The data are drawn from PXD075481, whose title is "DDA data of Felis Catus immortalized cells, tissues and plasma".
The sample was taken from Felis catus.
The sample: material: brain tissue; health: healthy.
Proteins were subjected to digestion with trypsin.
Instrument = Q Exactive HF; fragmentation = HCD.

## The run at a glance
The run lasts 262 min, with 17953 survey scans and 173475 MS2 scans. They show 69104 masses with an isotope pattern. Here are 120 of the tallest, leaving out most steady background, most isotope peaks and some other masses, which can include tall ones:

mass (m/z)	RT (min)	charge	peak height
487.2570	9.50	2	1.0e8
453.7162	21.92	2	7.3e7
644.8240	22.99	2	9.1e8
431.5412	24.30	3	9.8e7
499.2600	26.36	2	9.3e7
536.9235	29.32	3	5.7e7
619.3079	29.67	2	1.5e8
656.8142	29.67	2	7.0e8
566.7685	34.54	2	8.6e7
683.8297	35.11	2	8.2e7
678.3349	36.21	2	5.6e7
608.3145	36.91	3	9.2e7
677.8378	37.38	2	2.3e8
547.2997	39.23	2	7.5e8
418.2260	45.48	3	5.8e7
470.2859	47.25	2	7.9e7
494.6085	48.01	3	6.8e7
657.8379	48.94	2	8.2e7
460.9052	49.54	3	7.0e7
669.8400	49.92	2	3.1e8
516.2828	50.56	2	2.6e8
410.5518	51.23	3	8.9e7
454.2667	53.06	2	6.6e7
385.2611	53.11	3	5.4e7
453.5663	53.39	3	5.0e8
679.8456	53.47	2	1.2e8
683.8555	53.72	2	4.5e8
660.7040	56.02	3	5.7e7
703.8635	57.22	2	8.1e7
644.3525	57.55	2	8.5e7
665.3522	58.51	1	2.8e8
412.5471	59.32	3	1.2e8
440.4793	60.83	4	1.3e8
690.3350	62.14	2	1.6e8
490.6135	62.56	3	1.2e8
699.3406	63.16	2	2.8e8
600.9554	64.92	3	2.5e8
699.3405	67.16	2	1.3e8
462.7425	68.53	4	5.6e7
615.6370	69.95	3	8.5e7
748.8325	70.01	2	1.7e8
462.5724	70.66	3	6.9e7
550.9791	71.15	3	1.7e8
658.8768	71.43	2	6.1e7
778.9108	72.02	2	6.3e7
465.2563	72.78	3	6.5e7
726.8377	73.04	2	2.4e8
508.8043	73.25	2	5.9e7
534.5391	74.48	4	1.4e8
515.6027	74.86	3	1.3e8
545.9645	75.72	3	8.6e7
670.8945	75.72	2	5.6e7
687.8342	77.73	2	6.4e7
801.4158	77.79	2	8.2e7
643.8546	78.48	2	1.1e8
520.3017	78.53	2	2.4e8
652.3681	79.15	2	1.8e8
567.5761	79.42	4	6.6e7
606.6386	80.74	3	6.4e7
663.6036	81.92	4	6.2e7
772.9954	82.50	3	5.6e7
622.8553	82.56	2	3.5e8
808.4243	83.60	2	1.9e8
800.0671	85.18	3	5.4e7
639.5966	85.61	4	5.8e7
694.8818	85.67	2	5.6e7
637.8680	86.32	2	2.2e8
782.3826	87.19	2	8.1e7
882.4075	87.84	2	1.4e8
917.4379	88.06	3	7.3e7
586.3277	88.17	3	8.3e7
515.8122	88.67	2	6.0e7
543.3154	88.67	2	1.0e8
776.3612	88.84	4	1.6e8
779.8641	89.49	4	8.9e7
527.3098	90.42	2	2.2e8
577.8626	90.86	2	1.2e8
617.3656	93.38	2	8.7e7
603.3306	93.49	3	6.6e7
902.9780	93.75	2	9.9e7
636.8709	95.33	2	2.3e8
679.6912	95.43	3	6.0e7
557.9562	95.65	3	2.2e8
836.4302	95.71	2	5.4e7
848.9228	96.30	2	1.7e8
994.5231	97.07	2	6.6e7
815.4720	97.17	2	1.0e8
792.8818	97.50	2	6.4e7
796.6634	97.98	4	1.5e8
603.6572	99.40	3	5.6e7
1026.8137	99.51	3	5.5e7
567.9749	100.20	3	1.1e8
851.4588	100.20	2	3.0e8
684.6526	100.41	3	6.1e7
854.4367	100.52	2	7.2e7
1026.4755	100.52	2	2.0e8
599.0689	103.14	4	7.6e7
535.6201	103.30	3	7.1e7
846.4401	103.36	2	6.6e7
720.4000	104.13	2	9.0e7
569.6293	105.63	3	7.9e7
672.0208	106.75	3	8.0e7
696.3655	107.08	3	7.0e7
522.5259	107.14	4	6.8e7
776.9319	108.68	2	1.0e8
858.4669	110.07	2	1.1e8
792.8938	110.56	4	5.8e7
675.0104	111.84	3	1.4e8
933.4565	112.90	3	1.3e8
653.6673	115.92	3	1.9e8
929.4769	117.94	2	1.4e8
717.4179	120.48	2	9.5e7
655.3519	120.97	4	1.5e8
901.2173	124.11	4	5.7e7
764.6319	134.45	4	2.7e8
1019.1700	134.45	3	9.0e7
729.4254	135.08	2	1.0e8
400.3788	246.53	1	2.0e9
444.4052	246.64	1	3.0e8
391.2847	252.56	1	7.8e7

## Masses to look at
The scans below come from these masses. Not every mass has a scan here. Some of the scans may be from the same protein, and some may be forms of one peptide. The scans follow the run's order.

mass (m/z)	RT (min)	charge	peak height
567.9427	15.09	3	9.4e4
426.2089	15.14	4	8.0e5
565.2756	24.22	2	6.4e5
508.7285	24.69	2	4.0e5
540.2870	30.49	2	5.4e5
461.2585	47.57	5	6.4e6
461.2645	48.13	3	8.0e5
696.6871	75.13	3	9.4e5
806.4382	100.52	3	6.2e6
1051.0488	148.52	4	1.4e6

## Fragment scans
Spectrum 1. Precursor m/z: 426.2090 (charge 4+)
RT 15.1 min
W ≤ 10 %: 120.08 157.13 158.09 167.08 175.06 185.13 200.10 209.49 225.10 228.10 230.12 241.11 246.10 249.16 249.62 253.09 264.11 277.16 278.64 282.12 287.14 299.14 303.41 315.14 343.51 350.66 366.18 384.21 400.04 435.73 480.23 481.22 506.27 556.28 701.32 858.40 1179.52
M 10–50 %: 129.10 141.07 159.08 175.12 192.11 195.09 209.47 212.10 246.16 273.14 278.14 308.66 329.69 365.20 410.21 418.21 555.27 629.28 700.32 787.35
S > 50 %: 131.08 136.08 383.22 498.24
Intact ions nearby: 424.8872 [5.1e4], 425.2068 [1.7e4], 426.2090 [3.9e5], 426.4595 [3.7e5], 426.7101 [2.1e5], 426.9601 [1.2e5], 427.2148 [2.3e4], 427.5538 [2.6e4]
Annotated peaks: 175.12 (y1 +R) | 246.16 (y2 +A) | 383.22 (y3 +H) | 192.11 (y3²⁺) | 498.24 (y4 +D) | 249.62 (y4²⁺) | 629.28 (y5 +M) | 315.14 (y5²⁺) | 700.32 (y6 +A) | 350.66 (y6²⁺) | 787.35 (y7 +S) | 858.40 (y8 +A) | 195.09 (b2 +HG) | 282.12 (b3 +S) | 410.21 (b4 +K) | 287.14 (b5²⁺ +Y) | 158.09 (y1-NH3) | 365.20 (y3-H2O) | 480.23 (y4-H2O) | 481.22 (y4-NH3) | 241.11 (y4-NH3²⁺) | 264.11 (b3-H2O) | 555.27 (b5-H2O) | 278.14 (b5-H2O²⁺) | 131.08 (internal AS-CO) | 141.07 (internal AS-H2O) | 157.13 (internal LA-CO) | 159.08 (internal AS) | 185.13 (internal LA) | 212.10 (internal ASA-H2O) | 225.10 (internal DH-CO) | 230.12 (internal ASA) | 253.09 (internal DH) | 136.08 (Y immonium)
Candidate peptides: {"HGSKYLASASAMDHAR": 0.99}
Protein: Myelin basic protein (MBP, A0ABI7VTS4)

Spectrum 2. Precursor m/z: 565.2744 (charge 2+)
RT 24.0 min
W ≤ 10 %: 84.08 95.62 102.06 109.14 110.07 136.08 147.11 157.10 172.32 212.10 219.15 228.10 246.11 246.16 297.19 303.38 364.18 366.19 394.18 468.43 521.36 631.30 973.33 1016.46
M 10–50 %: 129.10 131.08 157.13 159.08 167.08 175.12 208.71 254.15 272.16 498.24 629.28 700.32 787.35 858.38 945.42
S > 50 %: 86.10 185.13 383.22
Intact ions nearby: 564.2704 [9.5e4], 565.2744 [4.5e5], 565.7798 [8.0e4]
Relative to scan 1, this peptide measures about 572.27 Da lighter. Shared peaks include scan 1's y1, y2, y3, y4, y5, y6, y7 and y8.
Annotated peaks: 175.12 (y1 +R) | 246.16 (y2 +A) | 383.22 (y3 +H) | 498.24 (y4 +D) | 629.28 (y5 +M) | 700.32 (y6 +A) | 787.35 (y7 +S) | 394.18 (y7²⁺) | 858.38 (y8 +A) | 945.42 (y9 +S) | 1016.46 (y10 +A) | 185.13 (b2 +LA) | 272.16 (b3 +S) | 366.19 (y3-NH3) | 254.15 (b3-H2O) | 157.13 (a2) | 131.08 (internal AS-CO) | 159.08 (internal AS) | 228.10 (internal SAS-H2O) | 246.11 (internal SAS) | 86.10 (L/I immonium) | 110.07 (H immonium)
Candidate peptides: {"LASASAMDHAR": 0.99}
Protein: Myelin basic protein (MBP, A0ABI7VTS4)

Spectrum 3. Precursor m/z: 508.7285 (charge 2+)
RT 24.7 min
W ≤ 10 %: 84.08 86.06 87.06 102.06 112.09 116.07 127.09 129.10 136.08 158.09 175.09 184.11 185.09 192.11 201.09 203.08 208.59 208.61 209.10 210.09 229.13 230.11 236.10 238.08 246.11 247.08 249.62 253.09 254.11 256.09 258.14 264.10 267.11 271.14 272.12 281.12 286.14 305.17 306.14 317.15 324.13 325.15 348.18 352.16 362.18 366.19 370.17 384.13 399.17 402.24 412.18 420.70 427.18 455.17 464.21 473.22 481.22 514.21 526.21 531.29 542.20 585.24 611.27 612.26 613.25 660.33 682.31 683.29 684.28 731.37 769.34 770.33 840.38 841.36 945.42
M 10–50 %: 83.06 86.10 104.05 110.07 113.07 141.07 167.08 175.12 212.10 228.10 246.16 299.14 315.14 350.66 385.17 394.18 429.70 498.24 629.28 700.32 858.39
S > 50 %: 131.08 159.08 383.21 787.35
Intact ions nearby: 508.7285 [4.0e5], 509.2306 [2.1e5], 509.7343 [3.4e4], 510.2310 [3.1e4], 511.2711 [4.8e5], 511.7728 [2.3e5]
Relative to scan 2, the neutral mass is about 113.09 Da lighter. The peaks in common include that scan's y3, y4, y5, y6, y7, y7²⁺, y8 and y9.
Annotated peaks: 175.12 (y1 +R) | 246.16 (y2 +A) | 383.21 (y3 +H) | 498.24 (y4 +D) | 629.28 (y5 +M) | 315.14 (y5²⁺) | 700.32 (y6 +A) | 350.66 (y6²⁺) | 787.35 (y7 +S) | 394.18 (y7²⁺) | 858.39 (y8 +A) | 429.70 (y8²⁺) | 945.42 (y9 +S) | 473.22 (y9²⁺) | 159.08 (b2 +AS) | 230.11 (b3 +A) | 317.15 (b4 +S) | 158.09 (y1-NH3) | 229.13 (y2-NH3) | 366.19 (y3-NH3) | 481.22 (y4-NH3) | 611.27 (y5-H2O) | 612.26 (y5-NH3) | 306.14 (y5-H2O²⁺) | 682.31 (y6-H2O) | 683.29 (y6-NH3) | 769.34 (y7-H2O) | 770.33 (y7-NH3) | 385.17 (y7-H2O²⁺) | 840.38 (y8-H2O) | 841.36 (y8-NH3) | 420.70 (y8-H2O²⁺) | 464.21 (y9-H2O²⁺) | 141.07 (b2-H2O) | 212.10 (b3-H2O) | 299.14 (b4-H2O) | 370.17 (b5-H2O) | 131.08 (a2) | 203.08 (internal AM) | 209.10 (internal HA) | 228.10 (internal SAS-H2O) | 246.11 (internal SAS) | 247.08 (internal MD) | 253.09 (internal DH) | 384.13 (internal MDH) | 455.17 (internal AMDH) | 104.05 (M immonium) | 110.07 (H immonium) | 112.09 (R-NH3 immonium)
Candidate peptides: {"ASASAMDHAR": 0.99}
Protein: Myelin basic protein (MBP, A0ABI7VTS4)

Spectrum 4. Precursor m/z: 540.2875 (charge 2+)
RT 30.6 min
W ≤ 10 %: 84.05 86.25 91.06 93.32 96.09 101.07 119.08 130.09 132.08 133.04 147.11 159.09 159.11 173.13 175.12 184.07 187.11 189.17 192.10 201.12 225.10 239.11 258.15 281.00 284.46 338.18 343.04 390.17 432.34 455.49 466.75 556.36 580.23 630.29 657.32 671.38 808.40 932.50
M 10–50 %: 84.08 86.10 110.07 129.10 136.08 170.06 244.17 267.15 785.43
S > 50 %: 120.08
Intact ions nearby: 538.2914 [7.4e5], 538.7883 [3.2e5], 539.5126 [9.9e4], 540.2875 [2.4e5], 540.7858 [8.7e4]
Annotated peaks: 147.11 (y1 +K) | 244.17 (y2 +P) | 556.36 (y5 +RGV) | 671.38 (y6 +D) | 785.43 (y8 +GG) | 932.50 (y9 +F) | 466.75 (y9²⁺) | 129.10 (y1-H2O) | 130.09 (y1-NH3) | 267.15 (a2) | 84.08 (K-NH3 immonium) | 120.08 (F immonium)
Candidate peptides: {"FFGGDRGVPK": 0.99}
Protein: Myelin basic protein (MBP, A0ABI7VTS4)

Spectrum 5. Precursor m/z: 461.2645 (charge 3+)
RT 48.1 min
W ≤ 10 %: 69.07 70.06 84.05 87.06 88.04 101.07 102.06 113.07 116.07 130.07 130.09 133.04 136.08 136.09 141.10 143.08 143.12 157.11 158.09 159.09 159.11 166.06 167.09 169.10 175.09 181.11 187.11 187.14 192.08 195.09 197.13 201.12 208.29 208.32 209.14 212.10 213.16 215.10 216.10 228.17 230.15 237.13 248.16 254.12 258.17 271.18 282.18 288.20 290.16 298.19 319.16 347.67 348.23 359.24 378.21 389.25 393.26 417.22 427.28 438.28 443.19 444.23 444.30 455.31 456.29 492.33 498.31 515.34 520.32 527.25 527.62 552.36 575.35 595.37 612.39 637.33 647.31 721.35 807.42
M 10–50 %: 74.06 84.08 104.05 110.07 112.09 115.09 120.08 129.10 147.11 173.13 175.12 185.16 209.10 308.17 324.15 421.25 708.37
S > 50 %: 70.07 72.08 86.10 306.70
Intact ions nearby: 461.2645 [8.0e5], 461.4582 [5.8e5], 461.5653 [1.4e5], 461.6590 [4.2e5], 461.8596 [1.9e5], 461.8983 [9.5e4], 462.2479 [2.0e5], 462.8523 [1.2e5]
Annotated peaks: 175.12 (y1 +R) | 288.20 (y2 +I) | 389.25 (y3 +T) | 575.35 (y5 +SV) | 195.09 (b2 +GH) | 290.16 (b5²⁺ +DRL) | 347.67 (b6²⁺ +D) | 807.42 (b7 +L) | 157.11 (y1-H2O) | 158.09 (y1-NH3) | 271.18 (y2-NH3) | 167.09 (a2) | 72.08 (V immonium) | 74.06 (T immonium) | 86.10 (L/I immonium) | 88.04 (D immonium) | 110.07 (H immonium) | 112.09 (R-NH3 immonium)
Candidate peptides: {"GHDRLDLSVTIR": 0.90}
Protein: Rho guanine nucleotide exchange factor 2 (ARHGEF2, A0ABI7XCH7)
Probable co-eluting peptide: AHVIVMAATNRPNSIDPALRR [z=5] - 209.10 (b2) | 308.17 (b3) | 421.25 (b4) | 444.30 (y3) | 515.34 (y4) | 520.32 (b5) | 612.39 (y5)

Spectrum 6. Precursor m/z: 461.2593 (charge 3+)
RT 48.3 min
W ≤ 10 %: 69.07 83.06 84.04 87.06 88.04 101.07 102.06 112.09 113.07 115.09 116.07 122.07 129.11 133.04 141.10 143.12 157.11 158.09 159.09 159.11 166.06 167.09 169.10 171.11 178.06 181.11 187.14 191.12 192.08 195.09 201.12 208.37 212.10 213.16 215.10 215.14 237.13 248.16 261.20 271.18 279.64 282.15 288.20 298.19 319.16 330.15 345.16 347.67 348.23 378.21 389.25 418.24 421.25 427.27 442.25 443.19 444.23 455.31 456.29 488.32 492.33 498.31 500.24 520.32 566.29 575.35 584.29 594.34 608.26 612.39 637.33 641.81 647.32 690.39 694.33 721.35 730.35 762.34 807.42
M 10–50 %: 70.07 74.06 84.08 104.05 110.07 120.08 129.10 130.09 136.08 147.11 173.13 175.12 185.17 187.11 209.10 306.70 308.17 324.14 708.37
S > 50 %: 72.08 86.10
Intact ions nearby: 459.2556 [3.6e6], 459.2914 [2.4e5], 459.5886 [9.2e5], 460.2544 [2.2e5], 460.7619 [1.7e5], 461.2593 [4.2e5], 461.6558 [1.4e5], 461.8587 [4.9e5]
Same precursor as scan 5 and at about the same time. The peaks in common include scan 5's b2, b6²⁺, b7, y1, y2, y3 and y5.
Annotated peaks: 175.12 (y1 +R) | 288.20 (y2 +I) | 389.25 (y3 +T) | 488.32 (y4 +V) | 575.35 (y5 +S) | 594.34 (y10²⁺) | 442.25 (y11³⁺ +H) | 195.09 (b2 +GH) | 694.33 (b6) | 347.67 (b6²⁺) | 807.42 (b7 +L) | 157.11 (y1-H2O) | 158.09 (y1-NH3) | 271.18 (y2-NH3) | 167.09 (a2) | 500.24 (internal DRLD) | 72.08 (V immonium) | 74.06 (T immonium) | 86.10 (L/I immonium) | 88.04 (D immonium) | 110.07 (H immonium) | 112.09 (R-NH3 immonium) | 129.11 (R immonium)
Candidate peptides: {"GHDRLDLSVTIR": 0.99}
Protein: Rho guanine nucleotide exchange factor 2 (ARHGEF2, A0ABI7XCH7)

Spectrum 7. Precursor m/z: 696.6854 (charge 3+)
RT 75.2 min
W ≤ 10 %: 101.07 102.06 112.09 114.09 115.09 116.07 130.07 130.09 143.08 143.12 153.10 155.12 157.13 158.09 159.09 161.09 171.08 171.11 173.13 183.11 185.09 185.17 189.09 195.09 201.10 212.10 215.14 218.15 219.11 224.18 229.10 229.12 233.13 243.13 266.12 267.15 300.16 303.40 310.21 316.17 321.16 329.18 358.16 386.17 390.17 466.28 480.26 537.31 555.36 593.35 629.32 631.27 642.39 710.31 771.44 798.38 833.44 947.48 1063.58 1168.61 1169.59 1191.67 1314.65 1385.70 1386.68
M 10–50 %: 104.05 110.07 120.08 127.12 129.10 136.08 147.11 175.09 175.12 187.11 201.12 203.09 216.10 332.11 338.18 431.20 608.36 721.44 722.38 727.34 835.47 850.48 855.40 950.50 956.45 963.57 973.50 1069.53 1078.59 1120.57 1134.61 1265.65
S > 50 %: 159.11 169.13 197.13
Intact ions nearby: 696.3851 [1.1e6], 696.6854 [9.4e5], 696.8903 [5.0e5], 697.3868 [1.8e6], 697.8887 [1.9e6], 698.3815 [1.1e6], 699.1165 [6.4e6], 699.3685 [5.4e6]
Annotated peaks: 175.12 (y1 +R) | 555.36 (y5) | 642.39 (y6 +S) | 771.44 (y7 +E) | 973.50 (y9 +SD) | 1120.57 (y10 +F) | 629.32 (y11²⁺ +H) | 1314.65 (y12 +G) | 1385.70 (y13 +A) | 187.11 (b2 +SV) | 158.09 (y1-NH3) | 159.11 (a2) | 266.12 (internal AGH) | 329.18 (internal TNI) | 332.11 (internal SDE) | 102.06 (E immonium) | 110.07 (H immonium) | 112.09 (R-NH3 immonium) | 120.08 (F immonium)
Candidate peptides: {"SVSTTNIAGHFSDESPLGLR": 0.99}
Protein: Rho guanine nucleotide exchange factor 2 (ARHGEF2, A0ABI7XCH7)
Probable co-eluting peptide: MALDIEIAAYRK [z=2] - 147.11 (y1) | 203.09 (b2) | 316.17 (b3) | 431.20 (b4) | 466.28 (y3) | 537.31 (y4) | 608.36 (y5) | 721.44 (y6) | 850.48 (y7) | 963.57 (y8) | 1078.59 (y9) | 1191.67 (y10)

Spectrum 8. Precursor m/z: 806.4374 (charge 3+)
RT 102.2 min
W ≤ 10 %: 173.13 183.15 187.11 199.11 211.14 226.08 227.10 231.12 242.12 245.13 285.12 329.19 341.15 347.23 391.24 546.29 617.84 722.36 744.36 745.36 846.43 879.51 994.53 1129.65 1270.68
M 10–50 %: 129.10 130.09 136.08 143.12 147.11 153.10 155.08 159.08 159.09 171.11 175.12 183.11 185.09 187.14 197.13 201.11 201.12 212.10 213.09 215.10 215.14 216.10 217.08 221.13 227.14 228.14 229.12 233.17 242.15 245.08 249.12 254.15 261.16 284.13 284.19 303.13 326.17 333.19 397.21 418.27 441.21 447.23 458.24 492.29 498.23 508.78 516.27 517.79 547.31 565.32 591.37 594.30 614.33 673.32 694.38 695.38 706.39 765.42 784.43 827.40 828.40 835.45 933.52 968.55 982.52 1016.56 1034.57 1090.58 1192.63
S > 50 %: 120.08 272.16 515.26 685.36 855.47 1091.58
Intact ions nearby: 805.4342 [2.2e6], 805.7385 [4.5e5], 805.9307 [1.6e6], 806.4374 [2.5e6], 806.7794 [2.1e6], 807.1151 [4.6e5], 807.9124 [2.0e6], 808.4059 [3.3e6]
Annotated peaks: 175.12 (y1 +R) | 458.24 (y4 +PGE) | 515.26 (y5 +G) | 614.33 (y6 +V) | 685.36 (y7 +A) | 784.43 (y8 +V) | 855.47 (y9 +A) | 968.55 (y10 +L) | 1270.68 (y13 +SSQ) | 171.11 (b2 +AV) | 284.19 (b3 +L) | 492.29 (b5 +AH) | 591.37 (b6 +V) | 706.39 (b7 +D) | 933.52 (b9 +VQ) | 1034.57 (b10 +T) | 517.79 (b10²⁺) | 617.84 (b12²⁺ +LS) | 441.21 (y4-NH3) | 498.23 (y5-NH3) | 153.10 (b2-H2O) | 1016.56 (b10-H2O) | 508.78 (b10-H2O²⁺) | 565.32 (b11-H2O²⁺) | 143.12 (a2) | 212.10 (internal GPG) | 228.14 (internal AVG) | 242.15 (internal AVA) | 254.15 (internal VGP) | 285.12 (internal SSQ-H2O) | 303.13 (internal SSQ) | 341.15 (internal GPGE)
Candidate peptides: {"AVLAHVDVQTLSSQLAVAVGPGER": 0.99}
Protein: Ig-like domain-containing protein (IGSF8, A0ABI7WWK5)
Probable co-eluting peptide: TGLFTPDLAFEATVK [z=2] - 147.11 (y1) | 159.08 (b2) | 272.16 (b3) | 347.23 (y3) | 418.27 (y4) | 547.31 (y5) | 694.38 (y6) | 765.42 (y7) | 1090.58 (y10)

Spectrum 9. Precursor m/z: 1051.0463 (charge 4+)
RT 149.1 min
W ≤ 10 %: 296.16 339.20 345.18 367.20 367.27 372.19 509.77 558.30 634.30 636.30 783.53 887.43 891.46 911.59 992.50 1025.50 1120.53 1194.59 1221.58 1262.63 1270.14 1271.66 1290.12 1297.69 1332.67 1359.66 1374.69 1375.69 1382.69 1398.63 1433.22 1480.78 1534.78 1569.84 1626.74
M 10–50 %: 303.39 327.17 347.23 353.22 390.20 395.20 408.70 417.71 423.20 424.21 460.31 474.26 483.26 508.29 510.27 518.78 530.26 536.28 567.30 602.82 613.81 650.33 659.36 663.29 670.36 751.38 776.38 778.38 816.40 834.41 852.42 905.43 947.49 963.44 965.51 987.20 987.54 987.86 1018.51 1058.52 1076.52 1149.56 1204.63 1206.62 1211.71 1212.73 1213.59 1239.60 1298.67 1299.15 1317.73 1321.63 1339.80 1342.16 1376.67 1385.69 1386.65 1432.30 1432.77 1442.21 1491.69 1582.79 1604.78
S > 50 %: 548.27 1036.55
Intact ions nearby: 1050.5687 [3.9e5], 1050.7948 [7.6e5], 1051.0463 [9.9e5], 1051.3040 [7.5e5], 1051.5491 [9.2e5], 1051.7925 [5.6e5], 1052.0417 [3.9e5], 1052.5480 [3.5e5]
Annotated peaks: 390.20 (y3 +ENK) | 548.27 (y5 +GT) | 663.29 (y6 +D) | 776.38 (y7 +L) | 905.43 (y8 +E) | 1018.51 (y9 +L) | 1149.56 (y10 +M) | 1262.63 (y11 +L) | 1299.15 (y23²⁺) | 1534.78 (y28²⁺) | 423.20 (b4) | 536.28 (b5 +I) | 650.33 (b6 +N) | 751.38 (b7 +T) | 852.42 (b8 +T) | 965.51 (b9 +I) | 483.26 (b9²⁺) | 1036.55 (b10 +A) | 518.78 (b10²⁺) | 567.30 (b11²⁺ +P) | 1204.63 (b12 +A) | 602.82 (b12²⁺) | 1317.73 (b13 +L) | 659.36 (b13²⁺) | 372.19 (y3-H2O) | 530.26 (y5-H2O) | 1382.69 (y12-NH3) | 834.41 (b8-H2O) | 417.71 (b8-H2O²⁺) | 947.49 (b9-H2O) | 474.26 (b9-H2O²⁺) | 509.77 (b10-H2O²⁺) | 510.27 (b10-NH3²⁺) | 558.30 (b11-H2O²⁺) | 395.20 (a4) | 508.29 (a5) | 345.18 (internal ISSG) | 353.22 (internal IAPA)
Candidate peptides: {"AVDHINTTIAPALISSGLSVVEQEKLDHLMLELDGTENK": 0.75, "something unlisted": 0.25}

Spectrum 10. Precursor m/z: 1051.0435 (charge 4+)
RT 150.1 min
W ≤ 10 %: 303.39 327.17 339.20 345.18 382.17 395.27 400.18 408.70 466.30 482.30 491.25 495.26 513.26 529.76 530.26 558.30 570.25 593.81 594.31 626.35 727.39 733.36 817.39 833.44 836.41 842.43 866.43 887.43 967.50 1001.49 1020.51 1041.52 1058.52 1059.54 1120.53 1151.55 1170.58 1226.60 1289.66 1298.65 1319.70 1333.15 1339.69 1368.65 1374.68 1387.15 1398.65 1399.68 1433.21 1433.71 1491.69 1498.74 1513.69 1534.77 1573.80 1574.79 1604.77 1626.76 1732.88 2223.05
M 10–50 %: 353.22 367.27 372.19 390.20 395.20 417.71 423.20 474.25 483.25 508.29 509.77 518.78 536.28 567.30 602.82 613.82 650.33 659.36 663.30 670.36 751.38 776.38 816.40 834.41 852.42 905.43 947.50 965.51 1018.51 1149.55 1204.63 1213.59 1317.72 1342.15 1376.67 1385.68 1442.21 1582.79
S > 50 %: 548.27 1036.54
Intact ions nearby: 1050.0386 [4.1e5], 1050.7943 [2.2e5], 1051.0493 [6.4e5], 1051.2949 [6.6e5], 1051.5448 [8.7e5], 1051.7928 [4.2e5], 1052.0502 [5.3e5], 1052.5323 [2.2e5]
Annotated peaks: 390.20 (y3 +ENK) | 491.25 (y4 +T) | 548.27 (y5 +G) | 663.30 (y6 +D) | 776.38 (y7 +L) | 905.43 (y8 +E) | 1018.51 (y9 +L) | 1149.55 (y10 +M) | 1399.68 (y12 +HL) | 423.20 (b4) | 536.28 (b5 +I) | 650.33 (b6 +N) | 751.38 (b7 +T) | 852.42 (b8 +T) | 965.51 (b9 +I) | 483.25 (b9²⁺) | 1036.54 (b10 +A) | 518.78 (b10²⁺) | 567.30 (b11²⁺ +P) | 1204.63 (b12 +A) | 602.82 (b12²⁺) | 1317.72 (b13 +L) | 659.36 (b13²⁺) | 372.19 (y3-H2O) | 530.26 (y5-H2O) | 1001.49 (y9-NH3) | 733.36 (b7-H2O) | 834.41 (b8-H2O) | 417.71 (b8-H2O²⁺) | 947.50 (b9-H2O) | 474.25 (b9-H2O²⁺) | 509.77 (b10-H2O²⁺) | 558.30 (b11-H2O²⁺) | 593.81 (b12-H2O²⁺) | 395.20 (a4) | 508.29 (a5) | 345.18 (internal ISSG) | 353.22 (internal IAPA) | 395.27 (internal PALI) | 482.30 (internal PALIS) | 594.31 (b12-H2O²⁺+i)
Candidate peptides: {"AVDHINTTIAPALISSGLSVVEQEKLDHLMLELDGTENK": 0.75, "something unlisted": 0.25}

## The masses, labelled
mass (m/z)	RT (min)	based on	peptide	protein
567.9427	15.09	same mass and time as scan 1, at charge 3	HGSKYLASASAMDHAR	MBP
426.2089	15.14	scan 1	HGSKYLASASAMDHAR	MBP
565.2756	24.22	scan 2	LASASAMDHAR	MBP
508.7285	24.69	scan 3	ASASAMDHAR	MBP
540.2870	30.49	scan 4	FFGGDRGVPK	MBP
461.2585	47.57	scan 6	GHDRLDLSVTIR	ARHGEF2
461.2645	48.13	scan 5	GHDRLDLSVTIR	ARHGEF2
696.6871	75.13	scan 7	SVSTTNIAGHFSDESPLGLR	ARHGEF2
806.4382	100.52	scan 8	AVLAHVDVQTLSSQLAVAVGPGER	IGSF8
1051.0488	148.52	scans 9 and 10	AVDHINTTIAPALISSGLSVVEQEKLDHLMLELDGTENK (uncertain)	-

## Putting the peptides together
- Scans 1, 2, 3 and 4: 4 peptides of Myelin basic protein (MBP, A0ABI7VTS4). These scans cover residues 305-320 and 339-348 of its 507 residues.
- Scans 5, 6 and 7: 2 peptides of Rho guanine nucleotide exchange factor 2 (ARHGEF2, A0ABI7XCH7). These scans cover residues 344-363 and 1100-1111 of its 1181 residues.